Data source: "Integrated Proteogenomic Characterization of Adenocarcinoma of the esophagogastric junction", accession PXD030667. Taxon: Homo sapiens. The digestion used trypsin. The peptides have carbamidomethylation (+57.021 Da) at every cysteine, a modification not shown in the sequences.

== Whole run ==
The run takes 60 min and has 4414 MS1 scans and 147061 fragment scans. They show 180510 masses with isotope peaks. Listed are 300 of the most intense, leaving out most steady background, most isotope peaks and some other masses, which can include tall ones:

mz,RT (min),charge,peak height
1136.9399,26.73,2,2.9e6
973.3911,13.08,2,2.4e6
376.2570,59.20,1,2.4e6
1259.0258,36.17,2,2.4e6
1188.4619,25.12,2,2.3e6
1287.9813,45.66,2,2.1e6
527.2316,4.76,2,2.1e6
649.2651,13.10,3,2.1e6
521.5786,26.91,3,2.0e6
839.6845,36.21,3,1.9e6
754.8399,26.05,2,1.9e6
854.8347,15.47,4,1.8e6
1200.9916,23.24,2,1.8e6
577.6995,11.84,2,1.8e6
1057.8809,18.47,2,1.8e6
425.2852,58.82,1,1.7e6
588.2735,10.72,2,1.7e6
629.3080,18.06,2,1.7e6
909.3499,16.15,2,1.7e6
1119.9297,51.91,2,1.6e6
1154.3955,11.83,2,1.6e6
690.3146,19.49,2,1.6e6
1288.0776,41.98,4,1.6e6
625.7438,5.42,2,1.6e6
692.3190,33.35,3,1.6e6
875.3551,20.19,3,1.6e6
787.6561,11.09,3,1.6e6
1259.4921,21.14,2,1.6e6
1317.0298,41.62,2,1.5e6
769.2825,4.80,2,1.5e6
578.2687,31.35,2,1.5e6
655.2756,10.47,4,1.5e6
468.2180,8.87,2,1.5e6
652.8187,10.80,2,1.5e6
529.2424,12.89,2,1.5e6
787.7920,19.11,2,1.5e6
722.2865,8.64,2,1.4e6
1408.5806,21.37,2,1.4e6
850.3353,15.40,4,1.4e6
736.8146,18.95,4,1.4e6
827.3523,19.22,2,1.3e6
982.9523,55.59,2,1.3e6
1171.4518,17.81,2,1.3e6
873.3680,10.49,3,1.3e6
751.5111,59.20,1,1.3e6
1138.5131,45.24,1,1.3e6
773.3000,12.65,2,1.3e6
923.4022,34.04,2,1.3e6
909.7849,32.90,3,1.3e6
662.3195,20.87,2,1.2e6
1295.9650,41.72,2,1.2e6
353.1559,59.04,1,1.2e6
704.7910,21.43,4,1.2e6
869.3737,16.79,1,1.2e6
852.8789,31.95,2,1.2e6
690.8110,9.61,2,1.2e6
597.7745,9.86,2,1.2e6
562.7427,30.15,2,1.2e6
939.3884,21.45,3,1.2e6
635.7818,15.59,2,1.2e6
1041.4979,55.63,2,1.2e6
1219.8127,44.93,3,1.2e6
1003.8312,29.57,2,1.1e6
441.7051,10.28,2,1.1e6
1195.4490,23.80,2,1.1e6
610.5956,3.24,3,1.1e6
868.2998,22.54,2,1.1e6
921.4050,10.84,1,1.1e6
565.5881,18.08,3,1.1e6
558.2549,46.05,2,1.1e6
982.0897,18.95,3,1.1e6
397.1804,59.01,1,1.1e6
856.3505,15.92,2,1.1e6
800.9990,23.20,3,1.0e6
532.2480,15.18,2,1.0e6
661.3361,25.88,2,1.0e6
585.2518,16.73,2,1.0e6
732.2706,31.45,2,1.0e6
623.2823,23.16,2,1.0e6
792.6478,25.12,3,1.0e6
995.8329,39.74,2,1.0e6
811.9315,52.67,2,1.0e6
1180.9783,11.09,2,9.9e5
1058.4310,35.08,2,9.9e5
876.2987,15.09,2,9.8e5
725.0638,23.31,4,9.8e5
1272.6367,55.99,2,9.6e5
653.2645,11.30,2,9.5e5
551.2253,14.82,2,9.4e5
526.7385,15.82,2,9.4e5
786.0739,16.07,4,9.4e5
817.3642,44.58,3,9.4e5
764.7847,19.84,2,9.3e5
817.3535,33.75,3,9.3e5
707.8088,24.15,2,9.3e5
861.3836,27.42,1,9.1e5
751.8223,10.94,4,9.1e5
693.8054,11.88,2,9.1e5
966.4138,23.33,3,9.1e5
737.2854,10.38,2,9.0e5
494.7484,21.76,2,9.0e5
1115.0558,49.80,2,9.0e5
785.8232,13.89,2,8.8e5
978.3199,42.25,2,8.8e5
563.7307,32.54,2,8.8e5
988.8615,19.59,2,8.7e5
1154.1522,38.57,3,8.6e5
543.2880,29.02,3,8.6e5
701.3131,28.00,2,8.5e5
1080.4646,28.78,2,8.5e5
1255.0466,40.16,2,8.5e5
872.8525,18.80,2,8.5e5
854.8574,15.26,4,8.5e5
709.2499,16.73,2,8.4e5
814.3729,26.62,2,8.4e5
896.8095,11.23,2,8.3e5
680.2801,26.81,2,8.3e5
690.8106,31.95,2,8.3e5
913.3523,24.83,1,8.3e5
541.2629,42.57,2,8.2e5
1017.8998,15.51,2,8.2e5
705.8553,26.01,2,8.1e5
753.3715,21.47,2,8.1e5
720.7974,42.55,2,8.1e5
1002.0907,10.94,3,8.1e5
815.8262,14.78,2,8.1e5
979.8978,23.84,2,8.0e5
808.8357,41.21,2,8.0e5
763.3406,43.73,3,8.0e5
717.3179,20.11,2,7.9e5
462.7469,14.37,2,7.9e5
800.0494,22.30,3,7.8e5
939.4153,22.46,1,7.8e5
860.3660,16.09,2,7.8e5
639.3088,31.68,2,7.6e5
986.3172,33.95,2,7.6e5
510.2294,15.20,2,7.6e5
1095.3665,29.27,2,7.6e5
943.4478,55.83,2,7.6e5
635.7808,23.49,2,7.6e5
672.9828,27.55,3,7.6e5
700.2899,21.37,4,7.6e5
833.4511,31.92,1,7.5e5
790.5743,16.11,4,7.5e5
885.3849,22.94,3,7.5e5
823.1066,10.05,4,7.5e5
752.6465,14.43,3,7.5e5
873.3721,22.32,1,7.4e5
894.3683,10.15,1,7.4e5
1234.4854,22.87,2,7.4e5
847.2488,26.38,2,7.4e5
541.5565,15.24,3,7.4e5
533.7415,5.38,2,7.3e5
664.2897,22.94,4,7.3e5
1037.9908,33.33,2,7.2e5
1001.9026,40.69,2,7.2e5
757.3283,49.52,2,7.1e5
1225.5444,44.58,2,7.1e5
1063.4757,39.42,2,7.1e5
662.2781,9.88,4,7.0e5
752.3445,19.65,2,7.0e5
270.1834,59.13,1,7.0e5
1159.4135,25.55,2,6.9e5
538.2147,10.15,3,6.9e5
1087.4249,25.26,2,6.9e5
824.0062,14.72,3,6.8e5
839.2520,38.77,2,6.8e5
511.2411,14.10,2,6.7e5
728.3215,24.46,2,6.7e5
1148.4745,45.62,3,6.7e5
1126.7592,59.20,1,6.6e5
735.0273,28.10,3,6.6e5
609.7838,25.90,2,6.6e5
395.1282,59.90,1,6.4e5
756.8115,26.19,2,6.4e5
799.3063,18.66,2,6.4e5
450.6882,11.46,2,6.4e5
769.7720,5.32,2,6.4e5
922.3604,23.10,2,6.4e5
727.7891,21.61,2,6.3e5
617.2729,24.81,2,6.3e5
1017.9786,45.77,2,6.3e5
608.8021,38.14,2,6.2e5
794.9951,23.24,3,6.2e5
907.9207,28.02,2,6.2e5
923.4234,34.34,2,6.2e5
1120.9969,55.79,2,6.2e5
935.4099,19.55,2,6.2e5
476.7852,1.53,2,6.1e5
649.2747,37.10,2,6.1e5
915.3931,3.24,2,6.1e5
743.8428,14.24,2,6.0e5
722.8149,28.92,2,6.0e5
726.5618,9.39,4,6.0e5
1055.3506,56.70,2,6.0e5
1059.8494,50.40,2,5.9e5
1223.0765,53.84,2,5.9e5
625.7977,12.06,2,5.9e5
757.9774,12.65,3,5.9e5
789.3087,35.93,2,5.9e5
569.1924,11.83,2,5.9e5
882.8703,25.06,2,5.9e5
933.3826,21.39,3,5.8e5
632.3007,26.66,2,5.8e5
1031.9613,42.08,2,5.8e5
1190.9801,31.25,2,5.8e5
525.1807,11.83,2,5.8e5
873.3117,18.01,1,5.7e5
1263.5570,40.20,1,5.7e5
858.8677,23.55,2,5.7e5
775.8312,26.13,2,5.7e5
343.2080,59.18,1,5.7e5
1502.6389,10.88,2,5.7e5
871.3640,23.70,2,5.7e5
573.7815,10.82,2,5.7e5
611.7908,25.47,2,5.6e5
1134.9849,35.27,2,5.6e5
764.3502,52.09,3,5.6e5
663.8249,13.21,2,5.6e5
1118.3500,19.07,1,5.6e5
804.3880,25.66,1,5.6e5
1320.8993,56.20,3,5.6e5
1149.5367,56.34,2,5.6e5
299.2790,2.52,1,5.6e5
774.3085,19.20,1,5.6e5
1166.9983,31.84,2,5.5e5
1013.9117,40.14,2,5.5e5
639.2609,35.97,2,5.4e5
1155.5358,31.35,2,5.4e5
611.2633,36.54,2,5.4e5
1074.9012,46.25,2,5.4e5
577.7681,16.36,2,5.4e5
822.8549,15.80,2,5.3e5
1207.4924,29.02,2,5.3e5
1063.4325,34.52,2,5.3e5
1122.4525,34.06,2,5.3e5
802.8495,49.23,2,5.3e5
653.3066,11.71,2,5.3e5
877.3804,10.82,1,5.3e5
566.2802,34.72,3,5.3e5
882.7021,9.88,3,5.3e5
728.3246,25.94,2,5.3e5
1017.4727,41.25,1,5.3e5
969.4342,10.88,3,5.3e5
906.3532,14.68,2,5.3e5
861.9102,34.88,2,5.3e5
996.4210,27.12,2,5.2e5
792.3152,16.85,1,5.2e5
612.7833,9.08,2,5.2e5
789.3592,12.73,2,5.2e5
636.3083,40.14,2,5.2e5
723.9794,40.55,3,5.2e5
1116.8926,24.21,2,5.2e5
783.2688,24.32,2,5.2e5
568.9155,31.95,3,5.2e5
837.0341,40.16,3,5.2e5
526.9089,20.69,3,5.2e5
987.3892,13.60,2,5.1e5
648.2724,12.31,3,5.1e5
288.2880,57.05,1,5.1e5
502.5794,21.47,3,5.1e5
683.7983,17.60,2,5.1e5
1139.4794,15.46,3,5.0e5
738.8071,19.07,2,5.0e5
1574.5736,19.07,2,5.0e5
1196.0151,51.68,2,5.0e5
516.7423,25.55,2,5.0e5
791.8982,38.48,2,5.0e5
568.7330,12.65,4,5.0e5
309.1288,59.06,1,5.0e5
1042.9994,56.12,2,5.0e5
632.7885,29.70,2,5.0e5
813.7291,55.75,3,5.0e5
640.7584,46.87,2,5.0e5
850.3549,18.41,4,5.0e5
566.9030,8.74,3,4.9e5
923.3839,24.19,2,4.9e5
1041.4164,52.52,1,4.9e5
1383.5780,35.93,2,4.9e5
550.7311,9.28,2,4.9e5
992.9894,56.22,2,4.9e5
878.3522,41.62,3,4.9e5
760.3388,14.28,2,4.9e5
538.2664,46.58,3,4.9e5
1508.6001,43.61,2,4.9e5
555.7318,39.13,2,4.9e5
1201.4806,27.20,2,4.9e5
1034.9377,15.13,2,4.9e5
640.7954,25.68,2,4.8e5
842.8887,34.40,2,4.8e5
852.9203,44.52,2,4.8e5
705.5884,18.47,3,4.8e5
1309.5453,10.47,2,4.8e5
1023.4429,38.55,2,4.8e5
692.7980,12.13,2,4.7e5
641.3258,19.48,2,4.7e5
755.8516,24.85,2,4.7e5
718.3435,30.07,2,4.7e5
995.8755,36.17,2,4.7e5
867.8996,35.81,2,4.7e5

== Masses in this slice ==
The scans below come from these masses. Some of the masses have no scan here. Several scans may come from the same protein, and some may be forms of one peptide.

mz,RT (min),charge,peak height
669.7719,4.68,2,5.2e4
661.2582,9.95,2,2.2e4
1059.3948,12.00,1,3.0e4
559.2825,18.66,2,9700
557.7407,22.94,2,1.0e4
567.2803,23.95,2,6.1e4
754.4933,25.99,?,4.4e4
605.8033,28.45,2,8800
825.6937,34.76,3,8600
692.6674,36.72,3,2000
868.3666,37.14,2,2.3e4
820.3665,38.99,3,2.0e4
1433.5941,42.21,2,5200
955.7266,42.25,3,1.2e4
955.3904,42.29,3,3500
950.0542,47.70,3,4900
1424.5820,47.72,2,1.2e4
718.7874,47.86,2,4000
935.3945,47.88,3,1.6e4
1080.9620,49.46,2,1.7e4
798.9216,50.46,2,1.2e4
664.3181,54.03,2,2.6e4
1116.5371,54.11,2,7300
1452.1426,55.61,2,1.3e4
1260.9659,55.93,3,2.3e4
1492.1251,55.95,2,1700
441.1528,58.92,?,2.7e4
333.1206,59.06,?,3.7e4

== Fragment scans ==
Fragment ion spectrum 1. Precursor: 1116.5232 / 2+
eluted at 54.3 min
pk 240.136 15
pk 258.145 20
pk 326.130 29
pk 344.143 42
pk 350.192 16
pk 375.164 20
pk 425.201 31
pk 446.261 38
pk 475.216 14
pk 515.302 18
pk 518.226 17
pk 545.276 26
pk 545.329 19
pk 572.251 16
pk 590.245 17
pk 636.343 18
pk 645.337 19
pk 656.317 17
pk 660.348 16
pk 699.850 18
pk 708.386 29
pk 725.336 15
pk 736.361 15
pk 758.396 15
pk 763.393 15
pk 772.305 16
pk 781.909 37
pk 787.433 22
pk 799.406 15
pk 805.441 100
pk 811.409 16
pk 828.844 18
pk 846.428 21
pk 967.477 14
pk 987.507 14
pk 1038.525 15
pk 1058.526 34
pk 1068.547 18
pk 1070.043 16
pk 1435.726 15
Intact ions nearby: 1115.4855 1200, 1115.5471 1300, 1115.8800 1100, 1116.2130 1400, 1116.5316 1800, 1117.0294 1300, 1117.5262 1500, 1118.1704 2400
Annotated peaks: y4 446.261; y5 545.329; y6 708.386; y7 805.441; b3 344.143; b5 572.251; b7 799.406; y7-H2O 787.433; y14-H3PO4 2+ 781.909; y15-H3PO4 2+ 846.428; b3-H2O 326.130; b4-H2O 425.201; internal EK 258.145; internal NPY 375.164; internal PYVD 475.216
Rank 1: EVDVEKVS(ph)AFENPYVDAIK
Est. probability: 0.90
Runners-up: none
From: Guanine nucleotide-binding protein G(q) subunit alpha (GNAQ, P50148)

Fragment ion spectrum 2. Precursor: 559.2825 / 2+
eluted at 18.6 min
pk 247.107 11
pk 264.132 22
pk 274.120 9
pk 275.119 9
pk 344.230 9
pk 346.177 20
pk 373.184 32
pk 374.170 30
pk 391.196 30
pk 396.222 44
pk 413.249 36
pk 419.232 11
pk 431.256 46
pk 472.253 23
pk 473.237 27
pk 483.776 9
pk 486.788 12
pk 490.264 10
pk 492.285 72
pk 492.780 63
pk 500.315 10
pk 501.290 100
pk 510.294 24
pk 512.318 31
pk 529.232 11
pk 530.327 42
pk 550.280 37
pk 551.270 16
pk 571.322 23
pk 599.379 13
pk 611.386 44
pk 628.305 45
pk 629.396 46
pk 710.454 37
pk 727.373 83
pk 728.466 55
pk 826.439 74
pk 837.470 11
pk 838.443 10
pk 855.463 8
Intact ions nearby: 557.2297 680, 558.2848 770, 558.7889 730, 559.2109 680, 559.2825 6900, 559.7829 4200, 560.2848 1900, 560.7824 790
Annotated peaks: y4 529.232; y5 628.305; y6 727.373; y7 826.439; b3 391.196; b4 490.264; y3-H3PO4 344.230; y4-H3PO4 431.256; y5-H3PO4 530.327; y6-H3PO4 629.396; y7-H3PO4 728.466; b2-H2O 274.120; b3-H2O 373.184; b3-NH3 374.170; b4-H2O 472.253; b4-NH3 473.237; b5-H2O 571.322; a2 264.132; precursor-H3PO4 2+ 510.294; precursor-H2O 2+ 550.280
Rank 1: QYVVVSS(ph)KK
Est. probability: 0.90
Runners-up: QYVVVS(ph)SKK [0.10]
From: Rho-associated protein kinase 1 (ROCK1, Q13464)

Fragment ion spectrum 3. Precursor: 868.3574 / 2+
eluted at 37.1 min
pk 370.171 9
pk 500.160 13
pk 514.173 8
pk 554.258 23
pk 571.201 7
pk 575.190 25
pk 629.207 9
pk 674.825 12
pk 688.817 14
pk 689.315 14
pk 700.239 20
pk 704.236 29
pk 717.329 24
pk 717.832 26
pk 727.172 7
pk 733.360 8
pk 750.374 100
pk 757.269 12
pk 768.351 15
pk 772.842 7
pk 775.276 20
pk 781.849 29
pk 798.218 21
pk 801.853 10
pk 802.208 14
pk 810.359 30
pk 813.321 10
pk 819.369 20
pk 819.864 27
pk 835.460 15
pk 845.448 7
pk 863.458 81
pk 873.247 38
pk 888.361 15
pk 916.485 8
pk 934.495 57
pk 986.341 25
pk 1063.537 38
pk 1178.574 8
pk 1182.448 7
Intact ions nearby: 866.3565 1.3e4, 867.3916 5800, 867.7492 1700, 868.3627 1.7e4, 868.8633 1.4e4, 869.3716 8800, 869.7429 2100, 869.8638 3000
Annotated peaks: y7 802.208; y8 873.247; y9 986.341; y11 1182.448; b4 370.171; b6 554.258; b8 750.374; b9 863.458; b10 934.495; b11 1063.537; b12 1178.574; y6-H3PO4 575.190; y7-H3PO4 704.236; y8-H3PO4 775.276; y9-H3PO4 888.361; b9-H2O 845.448; b10-H2O 916.485; a9 835.460; precursor-H3PO4 2+ 819.369; precursor-H3PO4 2+ 13C 819.864
Rank 1: SPQGPSPVLAEDS(ph)EGEG
Est. probability: 0.90
Runners-up: none
From: Cell cycle checkpoint control protein RAD9A (RAD9A, Q99638)

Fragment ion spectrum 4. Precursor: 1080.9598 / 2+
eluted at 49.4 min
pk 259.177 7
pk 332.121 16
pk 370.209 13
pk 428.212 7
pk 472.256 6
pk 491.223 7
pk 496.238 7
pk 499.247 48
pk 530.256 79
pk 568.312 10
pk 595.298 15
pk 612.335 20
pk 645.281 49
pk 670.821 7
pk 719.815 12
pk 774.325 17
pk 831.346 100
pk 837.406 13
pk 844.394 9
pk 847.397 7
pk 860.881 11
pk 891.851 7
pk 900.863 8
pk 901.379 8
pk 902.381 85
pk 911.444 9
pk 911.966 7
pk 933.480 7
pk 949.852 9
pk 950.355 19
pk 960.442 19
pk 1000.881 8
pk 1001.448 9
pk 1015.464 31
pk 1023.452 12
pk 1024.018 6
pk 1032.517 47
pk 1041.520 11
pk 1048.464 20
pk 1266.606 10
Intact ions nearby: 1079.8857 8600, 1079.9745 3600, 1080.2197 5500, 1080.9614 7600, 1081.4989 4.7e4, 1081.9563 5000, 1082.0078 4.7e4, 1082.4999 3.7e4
Annotated peaks: y4 530.256; y5 645.281; y6 774.325; y7 831.346; y8 902.381; y9 1015.464; b4 370.209; b5 499.247; b6 612.335; b10-H3PO4 1048.464; internal AVQE 428.212
Rank 1: AAVQELS(ph)SS(ph)ILAGEDPEER
Est. probability: 0.45
Runners-up: AAVQELS(ph)S(ph)SILAGEDPEER [0.30]; AAVQELSS(ph)S(ph)ILAGEDPEER [0.25]
From: Presenilin-1 (PSEN1, P49768)

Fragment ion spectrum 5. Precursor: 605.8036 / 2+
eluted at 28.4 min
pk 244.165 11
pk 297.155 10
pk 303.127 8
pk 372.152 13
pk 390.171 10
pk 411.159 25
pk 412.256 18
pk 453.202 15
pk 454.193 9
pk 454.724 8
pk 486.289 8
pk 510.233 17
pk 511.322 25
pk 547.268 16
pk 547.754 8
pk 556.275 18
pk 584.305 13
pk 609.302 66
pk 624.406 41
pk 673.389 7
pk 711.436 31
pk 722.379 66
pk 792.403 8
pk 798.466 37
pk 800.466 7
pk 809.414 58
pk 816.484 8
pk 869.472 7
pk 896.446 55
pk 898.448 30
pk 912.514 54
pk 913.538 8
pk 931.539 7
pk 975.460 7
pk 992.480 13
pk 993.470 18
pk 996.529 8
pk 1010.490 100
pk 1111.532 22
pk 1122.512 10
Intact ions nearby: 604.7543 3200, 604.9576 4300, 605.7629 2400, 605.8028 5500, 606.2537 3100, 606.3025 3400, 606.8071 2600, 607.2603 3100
Annotated peaks: y2 244.165; y3 411.159; y4 510.233; y5 609.302; y6 722.379; y7 809.414; y8 896.446; y9 1010.490; y10 1111.532; y10 2+ 556.275; b8 800.466; y4-H3PO4 412.256; y5-H3PO4 511.322; y6-H3PO4 624.406; y7-H3PO4 711.436; y7-NH3 792.403; y8-H3PO4 798.466; y9-H3PO4 912.514; y9-H2O 992.480; y9-NH3 993.470; y10-H2O 2+ 547.268; y10-NH3 2+ 547.754; b3-H2O 297.155; b6-H2O 584.305; b9-H3PO4 869.472; internal TNS 303.127
Rank 1: VTNSSIVVS(ph)PK
Est. probability: 0.99
Runners-up: none
From: F-box only protein 6 (FBXO6, Q9NRD1)

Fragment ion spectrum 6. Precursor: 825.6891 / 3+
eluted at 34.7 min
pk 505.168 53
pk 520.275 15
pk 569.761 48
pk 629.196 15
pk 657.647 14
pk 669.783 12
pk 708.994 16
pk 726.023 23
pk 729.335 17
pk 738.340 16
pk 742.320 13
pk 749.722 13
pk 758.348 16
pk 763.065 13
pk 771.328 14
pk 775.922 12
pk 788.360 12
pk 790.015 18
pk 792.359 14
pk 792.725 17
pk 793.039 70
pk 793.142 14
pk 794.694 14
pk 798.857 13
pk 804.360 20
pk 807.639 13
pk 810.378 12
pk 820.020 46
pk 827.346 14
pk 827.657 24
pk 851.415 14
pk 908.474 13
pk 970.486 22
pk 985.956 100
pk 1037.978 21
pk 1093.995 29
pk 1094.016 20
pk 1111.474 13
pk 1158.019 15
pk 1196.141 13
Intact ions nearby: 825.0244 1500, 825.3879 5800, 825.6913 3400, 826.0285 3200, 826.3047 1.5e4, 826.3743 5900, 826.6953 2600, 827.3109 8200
Annotated peaks: y17 2+ 985.956; y19 3+ 729.335; y20 2+ 1158.019; b4 505.168; y6-H3PO4 742.320; b7-H2O 810.378; precursor-H3PO4 3+ 793.039; precursor-CH4SO 3+ 804.360; precursor-NH3 3+ 820.020
Rank 1: CENTPLIGRESPPPSYTS(ph)SM(ox)R
Est. probability: 0.20
Runners-up: CENTPLIGRES(ph)PPPSYTSSM(ox)R [0.15]; CENTPLIGRESPPPSYTSS(ph)M(ox)R [0.10]; CENTPLIGRESPPPSYT(ph)SSM(ox)R [0.05]
From: Protein tweety homolog 3 (TTYH3, Q9C0H2), if the peptide is right

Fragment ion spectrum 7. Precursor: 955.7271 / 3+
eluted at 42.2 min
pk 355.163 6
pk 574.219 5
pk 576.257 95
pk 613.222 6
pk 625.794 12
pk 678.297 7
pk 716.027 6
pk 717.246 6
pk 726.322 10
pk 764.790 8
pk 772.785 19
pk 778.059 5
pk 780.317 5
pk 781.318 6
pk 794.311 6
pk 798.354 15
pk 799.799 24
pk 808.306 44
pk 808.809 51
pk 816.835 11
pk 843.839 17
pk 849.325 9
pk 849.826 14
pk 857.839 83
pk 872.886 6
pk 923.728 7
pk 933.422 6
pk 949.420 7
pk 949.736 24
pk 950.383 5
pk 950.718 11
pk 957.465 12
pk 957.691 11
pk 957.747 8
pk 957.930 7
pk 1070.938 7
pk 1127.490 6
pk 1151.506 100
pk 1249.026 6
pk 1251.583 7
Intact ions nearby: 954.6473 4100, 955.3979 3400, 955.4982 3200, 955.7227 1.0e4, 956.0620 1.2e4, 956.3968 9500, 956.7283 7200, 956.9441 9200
Annotated peaks: y5 613.222; y6 726.322; y10 1151.506; y10 2+ 576.257; y11 2+ 625.794; b13 2+ 772.785; b14 2+ 808.306; b15 2+ 857.839; y7-NH3 780.317; b14-NH3 2+ 799.799; b15-NH3 2+ 849.325; precursor-H2O 3+ 949.736; b14 2+ 13C 808.809; b15-NH3 2+ 13C 849.826
Rank 1: QENSNACHEMDDIAVPQEALSSS(ph)PR
Est. probability: 0.35
Runners-up: QENSNACHEMDDIAVPQEALSS(ph)SPR [0.10]; QENSNACHEMDDIAVPQEALS(ph)SSPR [0.10]
From: Nuclear body protein SP140 (SP140, Q13342), if the peptide is right

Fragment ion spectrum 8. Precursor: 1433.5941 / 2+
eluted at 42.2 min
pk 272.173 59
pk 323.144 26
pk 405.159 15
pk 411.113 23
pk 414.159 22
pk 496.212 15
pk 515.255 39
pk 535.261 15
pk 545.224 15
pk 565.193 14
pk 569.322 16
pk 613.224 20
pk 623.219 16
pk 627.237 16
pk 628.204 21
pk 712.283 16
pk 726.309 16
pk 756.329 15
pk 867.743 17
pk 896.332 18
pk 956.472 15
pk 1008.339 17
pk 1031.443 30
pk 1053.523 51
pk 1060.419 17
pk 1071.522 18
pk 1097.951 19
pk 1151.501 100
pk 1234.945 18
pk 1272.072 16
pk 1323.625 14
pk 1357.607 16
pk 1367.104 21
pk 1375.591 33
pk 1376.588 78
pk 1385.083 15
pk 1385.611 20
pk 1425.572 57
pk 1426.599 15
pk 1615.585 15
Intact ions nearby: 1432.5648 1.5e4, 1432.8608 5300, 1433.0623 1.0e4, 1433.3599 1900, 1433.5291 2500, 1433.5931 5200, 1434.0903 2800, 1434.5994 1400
Annotated peaks: y2 272.173; y5 613.224; y6 726.309; y10 1151.501; y18 2+ 1031.443; b14 1615.585; y5-H3PO4 515.255; y9-H3PO4 956.472; y10-H3PO4 1053.523; b6-NH3 627.237
Rank 1: QENSNACHEMDDIAVPQEALSSS(ph)PR selected as M+1
Est. probability: 0.85
Runners-up: none
From: Nuclear body protein SP140 (SP140, Q13342)

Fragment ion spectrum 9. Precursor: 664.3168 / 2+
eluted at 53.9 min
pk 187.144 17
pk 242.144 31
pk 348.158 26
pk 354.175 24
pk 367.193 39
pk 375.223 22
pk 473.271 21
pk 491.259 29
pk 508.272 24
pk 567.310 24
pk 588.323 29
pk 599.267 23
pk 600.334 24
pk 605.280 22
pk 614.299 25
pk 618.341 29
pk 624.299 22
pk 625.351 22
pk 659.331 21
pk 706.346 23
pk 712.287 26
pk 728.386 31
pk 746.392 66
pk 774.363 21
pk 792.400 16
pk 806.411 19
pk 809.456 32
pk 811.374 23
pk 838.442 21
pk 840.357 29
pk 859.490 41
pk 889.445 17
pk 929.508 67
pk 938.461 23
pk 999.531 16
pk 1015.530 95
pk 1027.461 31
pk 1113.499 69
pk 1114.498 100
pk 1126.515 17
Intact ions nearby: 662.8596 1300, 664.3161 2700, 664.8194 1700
Annotated peaks: y3 375.223; y6 746.392; y7 859.490; y9 1113.499; y5-NH3 600.334; y6-H2O 728.386; y9-H3PO4 1015.530; y9-H3PO4 2+ 508.272; y10-NH3 2+ 605.280; a2 187.144
Rank 1: TIS(ph)SLEEIVEK
Est. probability: 0.65
Runners-up: TISS(ph)LEEIVEK [0.25]
From: Transmembrane protein 192 (TMEM192, Q8IY95)

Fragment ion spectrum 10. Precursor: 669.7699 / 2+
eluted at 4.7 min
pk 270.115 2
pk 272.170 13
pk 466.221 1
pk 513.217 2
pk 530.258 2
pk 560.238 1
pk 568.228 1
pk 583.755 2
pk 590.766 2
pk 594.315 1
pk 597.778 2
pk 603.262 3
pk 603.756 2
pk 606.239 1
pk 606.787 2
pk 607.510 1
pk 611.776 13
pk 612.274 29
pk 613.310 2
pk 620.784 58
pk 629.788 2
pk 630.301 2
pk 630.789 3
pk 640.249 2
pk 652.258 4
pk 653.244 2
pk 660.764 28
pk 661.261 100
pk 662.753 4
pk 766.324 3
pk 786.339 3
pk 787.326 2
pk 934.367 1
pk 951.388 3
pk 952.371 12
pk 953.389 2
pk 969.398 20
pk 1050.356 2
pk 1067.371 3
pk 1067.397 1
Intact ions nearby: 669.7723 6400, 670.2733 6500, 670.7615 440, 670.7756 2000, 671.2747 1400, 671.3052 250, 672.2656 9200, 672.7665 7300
Annotated peaks: y2 272.170; y6 766.324; b7 786.339; b9 1067.371; y9-H2O 2+ 568.228; b9-H3PO4 969.398; b9-NH3 1050.356; precursor-H3PO4 2+ 620.784; precursor-H2O 2+ 660.764; precursor-NH3 2+ 661.261
Rank 1: QGEEEGRNS(ph)PR
Est. probability: 0.90
Runners-up: none
From: Nuclear body protein SP140 (SP140, Q13342)

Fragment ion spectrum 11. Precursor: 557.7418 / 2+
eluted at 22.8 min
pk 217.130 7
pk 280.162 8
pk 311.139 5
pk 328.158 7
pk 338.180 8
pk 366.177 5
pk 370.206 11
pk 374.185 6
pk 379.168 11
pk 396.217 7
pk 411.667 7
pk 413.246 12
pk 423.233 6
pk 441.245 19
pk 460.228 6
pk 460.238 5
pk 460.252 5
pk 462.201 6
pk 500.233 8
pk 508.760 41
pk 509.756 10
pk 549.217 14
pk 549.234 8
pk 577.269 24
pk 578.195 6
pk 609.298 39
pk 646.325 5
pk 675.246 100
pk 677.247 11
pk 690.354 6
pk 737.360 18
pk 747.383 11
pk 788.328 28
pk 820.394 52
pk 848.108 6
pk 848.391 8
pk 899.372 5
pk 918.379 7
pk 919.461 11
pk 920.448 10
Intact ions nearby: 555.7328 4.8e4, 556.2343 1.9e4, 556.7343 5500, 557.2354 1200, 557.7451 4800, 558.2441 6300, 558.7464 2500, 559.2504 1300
Annotated peaks: y2 338.180; y5 609.298; y6 737.360; y7 918.379; y7-H3PO4 820.394; y8-H3PO4 919.461; y8-H3PO4 2+ 460.238; b3-H3PO4 280.162; precursor-H3PO4 2+ 508.760; precursor-NH3 2+ 549.234
Rank 1: PVT(ph)QGDVYR
Est. probability: 0.99
Runners-up: none
From: Rho-associated protein kinase 1 (ROCK1, Q13464)

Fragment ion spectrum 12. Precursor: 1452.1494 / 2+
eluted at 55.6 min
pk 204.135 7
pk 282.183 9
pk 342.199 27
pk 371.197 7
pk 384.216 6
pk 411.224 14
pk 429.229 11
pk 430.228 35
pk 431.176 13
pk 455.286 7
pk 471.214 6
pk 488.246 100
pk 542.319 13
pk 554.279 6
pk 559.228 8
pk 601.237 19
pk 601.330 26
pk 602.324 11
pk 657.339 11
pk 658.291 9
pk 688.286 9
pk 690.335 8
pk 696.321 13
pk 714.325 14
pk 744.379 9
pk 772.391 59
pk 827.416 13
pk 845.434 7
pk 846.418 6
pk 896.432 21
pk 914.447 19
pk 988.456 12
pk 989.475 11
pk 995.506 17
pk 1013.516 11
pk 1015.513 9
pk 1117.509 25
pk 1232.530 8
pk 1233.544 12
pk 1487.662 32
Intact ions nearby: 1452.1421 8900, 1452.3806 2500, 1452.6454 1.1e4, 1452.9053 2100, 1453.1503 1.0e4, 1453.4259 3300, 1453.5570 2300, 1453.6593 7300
Annotated peaks: y4 488.246; y5 601.330; y7 772.391; y9 988.456; y10 1117.509; y11 1232.530; y14 1487.662; b3 342.199; b4 455.286; b5 542.319; b6 657.339; b7 744.379; b8 845.434; y4-NH3 471.214; b8-H2O 827.416; b9-H2O 914.447; b10-H2O 1013.516; internal DLSD 431.176; y11 13C 1233.544
Rank 1: LLDLSDSTSVAS(ph)FPSADETDGNLPESR
Est. probability: 0.60
Runners-up: LLDLSDSTS(ph)VASFPSADETDGNLPESR [0.35]
From: Rho-associated protein kinase 1 (ROCK1, Q13464)

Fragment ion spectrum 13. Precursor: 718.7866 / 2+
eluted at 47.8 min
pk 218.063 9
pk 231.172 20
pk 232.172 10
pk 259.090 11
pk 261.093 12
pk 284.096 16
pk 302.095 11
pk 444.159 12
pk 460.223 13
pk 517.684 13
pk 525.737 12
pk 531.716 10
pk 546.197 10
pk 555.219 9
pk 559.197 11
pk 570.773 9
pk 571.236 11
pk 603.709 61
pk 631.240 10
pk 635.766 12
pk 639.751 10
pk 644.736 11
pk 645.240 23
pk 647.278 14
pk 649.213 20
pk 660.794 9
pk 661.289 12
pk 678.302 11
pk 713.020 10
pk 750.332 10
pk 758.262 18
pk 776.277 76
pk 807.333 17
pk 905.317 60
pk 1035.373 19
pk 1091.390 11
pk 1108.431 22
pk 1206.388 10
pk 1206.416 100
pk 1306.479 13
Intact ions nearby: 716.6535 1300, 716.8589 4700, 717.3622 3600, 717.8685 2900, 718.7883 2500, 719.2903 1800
Annotated peaks: y2 231.172; b5 645.240; b6 776.277; b7 905.317; b8 2+ 517.684; b9 1091.390; b9 2+ 546.197; b10 1206.416; b10 2+ 603.709; b4-H3PO4 460.223; b6-H3PO4 678.302; b6-H2O 758.262; b7-H3PO4 807.333; b7-H2O 2+ 444.159; b10-H3PO4 1108.431; b11-NH3 2+ 644.736; internal EE 259.090; internal ME 261.093
Rank 1: RSS(ph)FSMEEGDVL
Est. probability: 0.50
Runners-up: RS(ph)SFSMEEGDVL [0.40]; RSSFS(ph)MEEGDVL [0.10]
From: Transcription factor EB (TFEB, P19484)

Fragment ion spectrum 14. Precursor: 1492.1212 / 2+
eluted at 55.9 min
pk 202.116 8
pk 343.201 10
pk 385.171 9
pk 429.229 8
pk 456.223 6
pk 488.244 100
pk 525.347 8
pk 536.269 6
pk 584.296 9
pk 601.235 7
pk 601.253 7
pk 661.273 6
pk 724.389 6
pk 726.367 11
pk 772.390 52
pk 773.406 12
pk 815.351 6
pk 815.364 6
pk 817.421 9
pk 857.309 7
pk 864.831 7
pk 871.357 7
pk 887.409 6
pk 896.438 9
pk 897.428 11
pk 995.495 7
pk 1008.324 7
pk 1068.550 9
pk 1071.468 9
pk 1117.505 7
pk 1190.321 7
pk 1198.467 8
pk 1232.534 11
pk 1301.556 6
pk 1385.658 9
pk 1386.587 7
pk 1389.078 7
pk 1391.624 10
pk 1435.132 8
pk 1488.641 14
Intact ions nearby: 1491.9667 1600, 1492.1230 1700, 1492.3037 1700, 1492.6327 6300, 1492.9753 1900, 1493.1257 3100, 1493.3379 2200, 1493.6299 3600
Annotated peaks: y4 488.244; y7 772.390; y8 887.409; y10 1117.505; y11 1232.534; y5-NH3 584.296; y26-H3PO4 2+ 1386.587; b7-H3PO4 726.367
Rank 1: LLDLS(ph)DSTSVASFPS(ph)ADETDGNLPESR
Est. probability: 0.15
Runners-up: LLDLSDS(ph)TSVASFPS(ph)ADETDGNLPESR [0.10]; LLDLSDSTSVAS(ph)FPS(ph)ADETDGNLPESR [0.10]; LLDLS(ph)DSTSVAS(ph)FPSADETDGNLPESR [0.10]
From: Rho-associated protein kinase 1 (ROCK1, Q13464), if the peptide is right

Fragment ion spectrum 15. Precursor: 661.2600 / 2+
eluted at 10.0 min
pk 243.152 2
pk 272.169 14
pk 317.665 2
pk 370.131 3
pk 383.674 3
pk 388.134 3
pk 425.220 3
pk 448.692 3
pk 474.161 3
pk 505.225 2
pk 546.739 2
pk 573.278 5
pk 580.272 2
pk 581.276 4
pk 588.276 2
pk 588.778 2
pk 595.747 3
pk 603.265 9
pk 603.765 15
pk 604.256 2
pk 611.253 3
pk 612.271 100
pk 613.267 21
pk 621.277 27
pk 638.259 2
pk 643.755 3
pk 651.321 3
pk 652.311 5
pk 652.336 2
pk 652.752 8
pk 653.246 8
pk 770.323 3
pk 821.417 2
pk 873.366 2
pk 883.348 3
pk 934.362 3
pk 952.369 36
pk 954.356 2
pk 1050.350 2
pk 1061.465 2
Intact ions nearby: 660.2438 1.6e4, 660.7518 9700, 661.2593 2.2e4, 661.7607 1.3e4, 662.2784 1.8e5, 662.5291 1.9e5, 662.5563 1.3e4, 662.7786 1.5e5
Annotated peaks: y2 272.169; y6 2+ 383.674; b8 883.348; b9 1050.350; b9-H3PO4 952.369; precursor-H3PO4 2+ 612.271; precursor-NH3 2+ 652.752; internal EEE 388.134
Rank 1: (pyro)-QGEEEGRNS(ph)PR
Est. probability: 0.90
Runners-up: none
From: Nuclear body protein SP140 (SP140, Q13342)

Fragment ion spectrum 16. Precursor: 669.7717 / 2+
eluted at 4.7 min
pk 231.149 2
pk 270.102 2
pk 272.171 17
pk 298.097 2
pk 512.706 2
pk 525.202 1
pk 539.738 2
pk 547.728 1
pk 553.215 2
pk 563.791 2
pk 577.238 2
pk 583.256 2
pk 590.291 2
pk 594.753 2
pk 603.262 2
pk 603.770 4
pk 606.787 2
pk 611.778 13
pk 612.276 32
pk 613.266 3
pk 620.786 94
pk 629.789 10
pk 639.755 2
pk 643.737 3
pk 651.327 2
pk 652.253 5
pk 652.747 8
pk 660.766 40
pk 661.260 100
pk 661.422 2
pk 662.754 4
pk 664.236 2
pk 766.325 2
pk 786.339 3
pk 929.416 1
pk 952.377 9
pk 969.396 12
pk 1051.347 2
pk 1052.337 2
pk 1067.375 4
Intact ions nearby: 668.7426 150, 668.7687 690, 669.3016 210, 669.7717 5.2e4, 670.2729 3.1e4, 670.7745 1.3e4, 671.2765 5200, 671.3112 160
Same precursor as scan 10 and at about the same time. The peaks in common include scan 10's b7, b9, y2 and y6.
Annotated peaks: y2 272.171; y4 553.215; y6 766.325; y8 2+ 512.706; y9 2+ 577.238; b7 786.339; b9 1067.375; b9-H3PO4 969.396; precursor-H3PO4 2+ 620.786; precursor-H2O 2+ 660.766; precursor-NH3 2+ 661.260
Rank 1: QGEEEGRNS(ph)PR
Est. probability: 0.99
Runners-up: none
From: Nuclear body protein SP140 (SP140, Q13342)

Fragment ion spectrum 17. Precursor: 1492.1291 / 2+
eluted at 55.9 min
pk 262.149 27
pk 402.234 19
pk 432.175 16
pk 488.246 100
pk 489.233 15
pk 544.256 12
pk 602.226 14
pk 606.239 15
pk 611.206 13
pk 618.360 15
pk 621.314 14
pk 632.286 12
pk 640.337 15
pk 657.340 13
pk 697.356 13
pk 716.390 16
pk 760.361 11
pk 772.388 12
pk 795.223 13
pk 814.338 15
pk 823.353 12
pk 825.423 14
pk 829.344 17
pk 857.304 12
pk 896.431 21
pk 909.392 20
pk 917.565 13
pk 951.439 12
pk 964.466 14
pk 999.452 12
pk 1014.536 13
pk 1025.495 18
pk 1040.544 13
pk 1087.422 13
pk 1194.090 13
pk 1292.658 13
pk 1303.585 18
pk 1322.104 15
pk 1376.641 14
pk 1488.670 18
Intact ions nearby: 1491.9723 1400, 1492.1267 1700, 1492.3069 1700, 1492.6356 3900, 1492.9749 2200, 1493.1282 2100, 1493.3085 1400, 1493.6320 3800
Annotated peaks: y2 262.149; y4 488.246; y7 772.388; b6 657.340; y6-H2O 697.356
Rank 1: LLDLSDSTSVAS(ph)FPS(ph)ADETDGNLPESR
Est. probability: 0.10
Runners-up: LLDLSDSTS(ph)VASFPS(ph)ADETDGNLPESR [0.05]; LLDLSDS(ph)TSVASFPS(ph)ADETDGNLPESR [0.05]; LLDLSDSTSVAS(ph)FPSADET(ph)DGNLPESR [0.05]
From: Rho-associated protein kinase 1 (ROCK1, Q13464), if the peptide is right

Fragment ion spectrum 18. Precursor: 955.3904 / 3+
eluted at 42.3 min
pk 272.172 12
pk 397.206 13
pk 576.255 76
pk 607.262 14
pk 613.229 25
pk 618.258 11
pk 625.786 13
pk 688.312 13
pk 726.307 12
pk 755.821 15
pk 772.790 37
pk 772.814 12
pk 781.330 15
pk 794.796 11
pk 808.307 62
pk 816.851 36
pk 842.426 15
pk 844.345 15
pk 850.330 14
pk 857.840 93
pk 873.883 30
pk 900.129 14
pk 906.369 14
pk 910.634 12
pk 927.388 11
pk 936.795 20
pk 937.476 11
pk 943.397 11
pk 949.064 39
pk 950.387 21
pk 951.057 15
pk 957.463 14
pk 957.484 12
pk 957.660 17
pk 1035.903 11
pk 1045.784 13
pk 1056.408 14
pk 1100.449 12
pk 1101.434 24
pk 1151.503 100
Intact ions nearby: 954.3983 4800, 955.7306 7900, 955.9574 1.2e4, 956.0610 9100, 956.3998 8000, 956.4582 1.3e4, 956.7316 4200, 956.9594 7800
Annotated peaks: y2 272.172; y5 613.229; y6 726.307; y10 1151.503; y10 2+ 576.255; y11 2+ 625.786
Rank 1: (pyro)-QENSNACHEM(ox)DDIAVPQEALSSS(ph)PR
Est. probability: 0.45
Runners-up: (pyro)-QENSNACHEM(ox)DDIAVPQEALS(ph)SSPR [0.10]; (pyro)-QENSNACHEM(ox)DDIAVPQEALSS(ph)SPR [0.05]
From: Nuclear body protein SP140 (SP140, Q13342), if the peptide is right

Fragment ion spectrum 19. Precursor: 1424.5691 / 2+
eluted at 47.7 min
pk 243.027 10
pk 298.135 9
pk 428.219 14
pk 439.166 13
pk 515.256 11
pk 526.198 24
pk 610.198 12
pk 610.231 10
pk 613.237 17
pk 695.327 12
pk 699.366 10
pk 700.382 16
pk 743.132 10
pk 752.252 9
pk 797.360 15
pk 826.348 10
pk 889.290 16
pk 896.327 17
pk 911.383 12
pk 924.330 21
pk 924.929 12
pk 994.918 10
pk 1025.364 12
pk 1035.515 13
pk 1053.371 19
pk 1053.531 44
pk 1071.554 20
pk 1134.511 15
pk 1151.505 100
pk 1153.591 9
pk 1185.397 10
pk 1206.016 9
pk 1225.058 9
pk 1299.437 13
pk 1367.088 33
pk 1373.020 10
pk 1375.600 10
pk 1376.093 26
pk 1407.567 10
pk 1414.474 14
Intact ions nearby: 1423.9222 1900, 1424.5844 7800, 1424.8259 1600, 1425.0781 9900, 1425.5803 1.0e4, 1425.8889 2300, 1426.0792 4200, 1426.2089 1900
Annotated peaks: y3 439.166; y4 526.198; y5 613.237; y7 797.360; y10 1151.505; b8 924.330; b9 1053.371; b11 1299.437; b12 1414.474; y4-H3PO4 428.219; y5-H3PO4 515.256; y7-H3PO4 699.366; y10-H3PO4 1053.531; b6-NH3 610.198; precursor-H3PO4 2+ 1375.600; precursor-H3PO4 2+ 13C 1376.093
Rank 1: (pyro)-QENSNACHEMDDIAVPQEALSSS(ph)PR
Est. probability: 0.70
Runners-up: (pyro)-QENSNACHEMDDIAVPQEALSS(ph)SPR [0.15]
From: Nuclear body protein SP140 (SP140, Q13342)

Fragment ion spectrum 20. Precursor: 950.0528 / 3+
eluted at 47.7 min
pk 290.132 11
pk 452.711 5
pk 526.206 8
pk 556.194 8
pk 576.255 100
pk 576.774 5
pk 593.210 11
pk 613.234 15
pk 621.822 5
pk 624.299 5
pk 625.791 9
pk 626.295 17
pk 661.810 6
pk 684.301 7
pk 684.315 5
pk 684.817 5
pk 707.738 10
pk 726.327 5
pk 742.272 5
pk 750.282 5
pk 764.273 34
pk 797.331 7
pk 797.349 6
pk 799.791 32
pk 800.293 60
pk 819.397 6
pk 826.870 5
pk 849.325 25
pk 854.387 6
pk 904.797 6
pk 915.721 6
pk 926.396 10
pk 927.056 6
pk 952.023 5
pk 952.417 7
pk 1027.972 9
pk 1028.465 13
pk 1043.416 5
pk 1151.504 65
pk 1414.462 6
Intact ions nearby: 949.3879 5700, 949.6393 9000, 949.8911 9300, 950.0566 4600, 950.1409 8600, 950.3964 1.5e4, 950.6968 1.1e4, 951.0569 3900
Annotated peaks: y4 526.206; y5 613.234; y6 726.327; y7 797.349; y8 926.396; y10 1151.504; y10 2+ 576.255; y11 2+ 625.791; b5 556.194; b12 1414.462; b12 2+ 707.738; b13 2+ 764.273; b14 2+ 799.791; b15 2+ 849.325; b14 2+ 13C 800.293
Rank 1: (pyro)-QENSNACHEMDDIAVPQEALSSS(ph)PR
Est. probability: 0.65
Runners-up: (pyro)-QENSNACHEMDDIAVPQEALSS(ph)SPR [0.20]; (pyro)-QENSNACHEMDDIAVPQEALS(ph)SSPR [0.05]
From: Nuclear body protein SP140 (SP140, Q13342)

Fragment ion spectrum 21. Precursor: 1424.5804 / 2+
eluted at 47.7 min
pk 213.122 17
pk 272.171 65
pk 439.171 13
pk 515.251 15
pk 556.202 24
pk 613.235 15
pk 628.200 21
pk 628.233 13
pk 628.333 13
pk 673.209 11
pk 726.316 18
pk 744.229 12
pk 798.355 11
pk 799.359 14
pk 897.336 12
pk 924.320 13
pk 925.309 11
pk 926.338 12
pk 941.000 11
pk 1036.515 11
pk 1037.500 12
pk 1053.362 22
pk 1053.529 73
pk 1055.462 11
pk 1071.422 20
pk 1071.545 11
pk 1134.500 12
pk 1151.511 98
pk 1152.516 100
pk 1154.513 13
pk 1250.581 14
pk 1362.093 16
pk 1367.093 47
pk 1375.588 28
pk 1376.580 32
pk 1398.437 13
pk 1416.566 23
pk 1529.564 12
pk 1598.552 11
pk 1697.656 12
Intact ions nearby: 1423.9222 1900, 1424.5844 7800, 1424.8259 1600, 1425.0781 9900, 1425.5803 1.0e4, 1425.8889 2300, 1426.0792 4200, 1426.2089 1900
Annotated peaks: y2 272.171; y3 439.171; y5 613.235; y6 726.316; y10 1151.511; y11 1250.581; b5 556.202; b8 924.320; b9 1053.362; b15 1697.656; y5-H3PO4 515.251; y10-H3PO4 1053.529; precursor-H3PO4 2+ 1375.588; y10 13C 1152.516
Rank 1: (pyro)-QENSNACHEMDDIAVPQEALSSS(ph)PR
Est. probability: 0.90
Runners-up: none
From: Nuclear body protein SP140 (SP140, Q13342)

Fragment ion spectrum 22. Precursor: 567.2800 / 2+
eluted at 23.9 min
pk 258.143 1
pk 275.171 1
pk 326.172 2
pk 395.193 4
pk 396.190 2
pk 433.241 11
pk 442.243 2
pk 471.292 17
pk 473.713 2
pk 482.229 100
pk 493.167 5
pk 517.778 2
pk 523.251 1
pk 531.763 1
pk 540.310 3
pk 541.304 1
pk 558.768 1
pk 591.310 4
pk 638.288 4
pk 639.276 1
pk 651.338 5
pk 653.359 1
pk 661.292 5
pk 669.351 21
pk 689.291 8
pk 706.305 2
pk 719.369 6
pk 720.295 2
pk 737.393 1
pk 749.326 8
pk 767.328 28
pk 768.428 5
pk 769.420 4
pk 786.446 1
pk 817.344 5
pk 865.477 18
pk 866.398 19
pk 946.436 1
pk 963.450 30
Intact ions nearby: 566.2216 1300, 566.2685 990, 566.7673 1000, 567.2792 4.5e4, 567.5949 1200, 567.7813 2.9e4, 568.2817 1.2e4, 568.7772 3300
Annotated peaks: y2 275.171; y4 471.292; y5 638.288; y6 767.328; y7 866.398; y8 963.450; y8 2+ 482.229; y9 2+ 531.763; y2-NH3 258.143; y5-H3PO4 540.310; y6-H3PO4 669.351; y6-H2O 749.326; y7-H3PO4 768.428; y8-H3PO4 865.477; y8-H3PO4 2+ 433.241; y8-NH3 2+ 473.713; y9-NH3 2+ 523.251; precursor-NH3 2+ 558.768; internal PVE 326.172; internal PVES(ph) 493.167; internal PVES(ph)PV 689.291
Rank 1: AVPVES(ph)PVQK
Est. probability: 0.99
Runners-up: none
From: Adenosine 3'-phospho 5'-phosphosulfate transporter 1 (SLC35B2, Q8TB61)

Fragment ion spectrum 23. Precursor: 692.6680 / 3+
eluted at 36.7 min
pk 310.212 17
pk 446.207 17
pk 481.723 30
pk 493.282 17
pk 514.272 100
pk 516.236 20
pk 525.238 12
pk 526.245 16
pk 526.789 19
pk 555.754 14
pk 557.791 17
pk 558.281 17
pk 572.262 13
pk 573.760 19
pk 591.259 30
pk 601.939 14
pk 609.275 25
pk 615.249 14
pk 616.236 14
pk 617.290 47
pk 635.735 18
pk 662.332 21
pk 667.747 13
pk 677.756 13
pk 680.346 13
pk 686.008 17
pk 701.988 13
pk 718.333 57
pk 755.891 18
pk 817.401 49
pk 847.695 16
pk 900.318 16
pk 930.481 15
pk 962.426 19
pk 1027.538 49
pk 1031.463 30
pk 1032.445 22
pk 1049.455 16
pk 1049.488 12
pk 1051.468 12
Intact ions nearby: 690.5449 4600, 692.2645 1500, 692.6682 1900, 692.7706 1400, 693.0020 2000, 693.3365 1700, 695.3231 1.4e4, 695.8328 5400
Annotated peaks: y5 617.290; y6 718.333; y7 817.401; y8 930.481; y9 1027.538; y9 2+ 514.272; y10 2+ 557.791; b5 609.275; b8 2+ 446.207; b9 2+ 481.723; b10 1049.488; b10 2+ 525.238; b11 2+ 573.760; b5-H2O 591.259; b10-H2O 1031.463; b10-NH3 1032.445; b10-H2O 2+ 516.236; internal PLV 310.212
Rank 1: RVSVS(ph)PGQASPLVTPEESR
Est. probability: 0.50
Runners-up: RVS(ph)VSPGQASPLVTPEESR [0.40]
From: tRNA pseudouridine synthase-like 1 (PUSL1, Q8N0Z8)

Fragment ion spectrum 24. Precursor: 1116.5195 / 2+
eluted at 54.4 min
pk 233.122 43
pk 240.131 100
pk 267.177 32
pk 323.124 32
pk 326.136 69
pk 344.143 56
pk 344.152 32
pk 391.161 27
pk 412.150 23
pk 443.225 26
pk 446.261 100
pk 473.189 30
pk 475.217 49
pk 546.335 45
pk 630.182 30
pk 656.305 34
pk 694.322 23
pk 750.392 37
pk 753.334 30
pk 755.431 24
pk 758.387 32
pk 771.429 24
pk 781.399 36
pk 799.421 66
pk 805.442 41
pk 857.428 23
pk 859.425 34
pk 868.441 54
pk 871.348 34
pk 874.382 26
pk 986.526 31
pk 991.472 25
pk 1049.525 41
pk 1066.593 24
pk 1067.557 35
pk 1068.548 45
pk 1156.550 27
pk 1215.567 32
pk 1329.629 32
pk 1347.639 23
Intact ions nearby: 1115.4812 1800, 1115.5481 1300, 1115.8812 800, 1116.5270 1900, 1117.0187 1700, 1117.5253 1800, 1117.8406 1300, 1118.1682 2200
Same precursor as scan 1 and at about the same time. The peaks in common include scan 1's b3, b7, y4 and y7.
Annotated peaks: y4 446.261; y7 805.442; b3 344.143; b7 799.421; b3-H2O 326.136; b7-H2O 781.399; b8-H3PO4 868.441; b11-H3PO4 1215.567; b12-H3PO4 1329.629; a7 771.429; precursor-H3PO4 2+ 1067.557; internal FEN 391.161; internal PYVD 475.217
Rank 1: EVDVEKVS(ph)AFENPYVDAIK
Est. probability: 0.90
Runners-up: none
From: Guanine nucleotide-binding protein G(q) subunit alpha (GNAQ, P50148)

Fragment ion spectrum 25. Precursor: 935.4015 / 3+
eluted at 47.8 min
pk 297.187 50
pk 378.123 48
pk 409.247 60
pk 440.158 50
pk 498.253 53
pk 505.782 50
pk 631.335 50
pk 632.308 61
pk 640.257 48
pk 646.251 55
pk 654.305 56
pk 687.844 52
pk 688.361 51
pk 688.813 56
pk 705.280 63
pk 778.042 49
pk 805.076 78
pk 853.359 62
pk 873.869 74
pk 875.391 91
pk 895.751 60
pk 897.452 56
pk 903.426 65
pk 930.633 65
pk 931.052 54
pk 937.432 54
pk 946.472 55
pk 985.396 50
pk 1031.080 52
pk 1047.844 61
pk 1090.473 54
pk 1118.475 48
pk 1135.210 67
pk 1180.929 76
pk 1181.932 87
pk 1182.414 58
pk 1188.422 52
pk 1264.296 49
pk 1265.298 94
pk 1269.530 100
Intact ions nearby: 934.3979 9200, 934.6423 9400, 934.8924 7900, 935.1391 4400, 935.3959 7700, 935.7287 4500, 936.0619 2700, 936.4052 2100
Annotated peaks: none
Rank 1: none found

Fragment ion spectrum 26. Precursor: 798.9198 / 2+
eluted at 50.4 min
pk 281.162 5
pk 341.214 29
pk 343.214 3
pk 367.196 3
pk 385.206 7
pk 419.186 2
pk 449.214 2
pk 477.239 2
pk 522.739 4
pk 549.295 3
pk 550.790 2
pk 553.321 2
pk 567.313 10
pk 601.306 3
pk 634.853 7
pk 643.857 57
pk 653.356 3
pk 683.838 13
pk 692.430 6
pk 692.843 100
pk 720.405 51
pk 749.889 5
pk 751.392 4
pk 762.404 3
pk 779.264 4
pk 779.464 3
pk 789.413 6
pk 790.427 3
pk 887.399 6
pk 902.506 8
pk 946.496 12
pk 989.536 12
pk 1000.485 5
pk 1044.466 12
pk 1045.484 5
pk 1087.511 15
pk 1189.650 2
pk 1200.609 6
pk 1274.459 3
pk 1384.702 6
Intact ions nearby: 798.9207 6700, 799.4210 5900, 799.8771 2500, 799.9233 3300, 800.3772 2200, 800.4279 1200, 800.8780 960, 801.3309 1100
Annotated peaks: y3 341.214; y7 720.405; y8 887.399; y9 1000.485; y10 1087.511; y11 1200.609; y13 1384.702; y13 2+ 692.843; y5-NH3 549.295; y8-H3PO4 789.413; y9-H3PO4 902.506; y10-H3PO4 989.536; y12-H3PO4 1189.650; y13-H3PO4 2+ 643.857; y13-H2O 2+ 683.838; b7-H2O 692.430; b8-H3PO4 779.464; internal PSIS 385.206
Rank 1: VLPSISLS(ph)PGPQPPK
Est. probability: 0.99
Runners-up: none
From: Cell cycle checkpoint control protein RAD9A (RAD9A, Q99638)

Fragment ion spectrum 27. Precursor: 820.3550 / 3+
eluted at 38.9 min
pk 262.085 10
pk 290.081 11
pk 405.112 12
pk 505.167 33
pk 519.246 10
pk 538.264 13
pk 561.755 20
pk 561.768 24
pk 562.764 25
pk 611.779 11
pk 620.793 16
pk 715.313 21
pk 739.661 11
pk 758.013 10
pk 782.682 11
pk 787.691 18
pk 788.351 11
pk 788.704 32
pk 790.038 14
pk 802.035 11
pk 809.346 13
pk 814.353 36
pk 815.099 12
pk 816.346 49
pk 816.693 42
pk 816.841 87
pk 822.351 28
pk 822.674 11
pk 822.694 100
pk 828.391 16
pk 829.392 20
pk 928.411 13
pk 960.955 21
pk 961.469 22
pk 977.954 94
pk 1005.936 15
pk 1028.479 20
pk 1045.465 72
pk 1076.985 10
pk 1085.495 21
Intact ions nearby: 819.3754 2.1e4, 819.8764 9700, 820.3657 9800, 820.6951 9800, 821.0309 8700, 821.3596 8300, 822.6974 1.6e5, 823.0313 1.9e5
Annotated peaks: y8 928.411; y10 2+ 561.768; y14 2+ 816.346; y17 2+ 977.954; y18 2+ 1028.479; y19 2+ 1085.495; b2 290.081; b4 505.167; b6 715.313; b7 828.391; y19-NH3 2+ 1076.985; a2 262.085; precursor-H3PO4 3+ 787.691; precursor-H2O 3+ 814.353; y14 2+ 13C 816.841
Rank 1: CENTPLIGRES(ph)PPPSYTSSMR
Est. probability: 0.80
Runners-up: none
From: Protein tweety homolog 3 (TTYH3, Q9C0H2), if the peptide is right

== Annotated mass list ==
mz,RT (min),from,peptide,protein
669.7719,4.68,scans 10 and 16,QGEEEGRNS(ph)PR,SP140
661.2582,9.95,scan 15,(pyro)-QGEEEGRNS(ph)PR,SP140
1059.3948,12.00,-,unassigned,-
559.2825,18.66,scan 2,QYVVVSS(ph)KK (site uncertain),ROCK1
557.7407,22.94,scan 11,PVT(ph)QGDVYR,ROCK1
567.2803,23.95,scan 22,AVPVES(ph)PVQK,SLC35B2
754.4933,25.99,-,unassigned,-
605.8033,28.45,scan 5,VTNSSIVVS(ph)PK,FBXO6
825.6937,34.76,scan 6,CENTPLIGRESPPPSYTS(ph)SM(ox)R (only a guess),"TTYH3, if the peptide is right"
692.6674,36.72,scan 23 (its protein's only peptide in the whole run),RVSVS(ph)PGQASPLVTPEESR (site uncertain),PUSL1 (rests on one peptide)
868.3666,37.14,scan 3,SPQGPSPVLAEDS(ph)EGEG,RAD9A
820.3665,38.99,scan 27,CENTPLIGRES(ph)PPPSYTSSMR (uncertain),"TTYH3, if the peptide is right"
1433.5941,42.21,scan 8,QENSNACHEMDDIAVPQEALSSS(ph)PR selected as M+1,SP140
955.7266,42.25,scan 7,QENSNACHEMDDIAVPQEALSSS(ph)PR (only a guess),"SP140, if the peptide is right"
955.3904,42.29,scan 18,(pyro)-QENSNACHEM(ox)DDIAVPQEALSSS(ph)PR (only a guess),"SP140, if the peptide is right"
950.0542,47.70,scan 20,(pyro)-QENSNACHEMDDIAVPQEALSSS(ph)PR (site uncertain),SP140
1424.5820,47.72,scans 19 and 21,(pyro)-QENSNACHEMDDIAVPQEALSSS(ph)PR,SP140
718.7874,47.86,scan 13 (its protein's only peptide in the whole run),RSS(ph)FSMEEGDVL (site uncertain),TFEB (rests on one peptide)
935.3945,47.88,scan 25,unassigned,-
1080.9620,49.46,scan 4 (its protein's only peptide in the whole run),AAVQELS(ph)SS(ph)ILAGEDPEER (site uncertain),PSEN1 (rests on one peptide)
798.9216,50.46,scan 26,VLPSISLS(ph)PGPQPPK,RAD9A
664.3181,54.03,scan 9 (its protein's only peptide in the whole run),TIS(ph)SLEEIVEK (site uncertain),TMEM192 (rests on one peptide)
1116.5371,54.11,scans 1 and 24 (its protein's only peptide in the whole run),EVDVEKVS(ph)AFENPYVDAIK,GNAQ (rests on one peptide)
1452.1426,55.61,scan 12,LLDLSDSTSVAS(ph)FPSADETDGNLPESR (site uncertain),ROCK1
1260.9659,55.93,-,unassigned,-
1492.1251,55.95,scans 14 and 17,LLDLS(ph)DSTSVASFPS(ph)ADETDGNLPESR (only a guess),"ROCK1, if the peptide is right"
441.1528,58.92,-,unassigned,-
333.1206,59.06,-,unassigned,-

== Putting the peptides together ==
- Scans 2, 11 and 12: 3 peptides of Rho-associated protein kinase 1 (ROCK1, Q13464). These scans cover residues 1094-1120, 1141-1149 and 1178-1186 of its 1354 residues. Scans 14 and 17 may belong here too.
- Scans 3 and 26: 2 peptides of Cell cycle checkpoint control protein RAD9A (RAD9A, Q99638). These scans cover residues 321-335 and 375-391 of its 391 residues.
- Scans 8, 10, 15, 16, 19, 20 and 21: 2 peptides of Nuclear body protein SP140 (SP140, Q13342). These scans cover residues 163-187 and 269-279 of its 867 residues. Scans 7 and 18 may belong here too.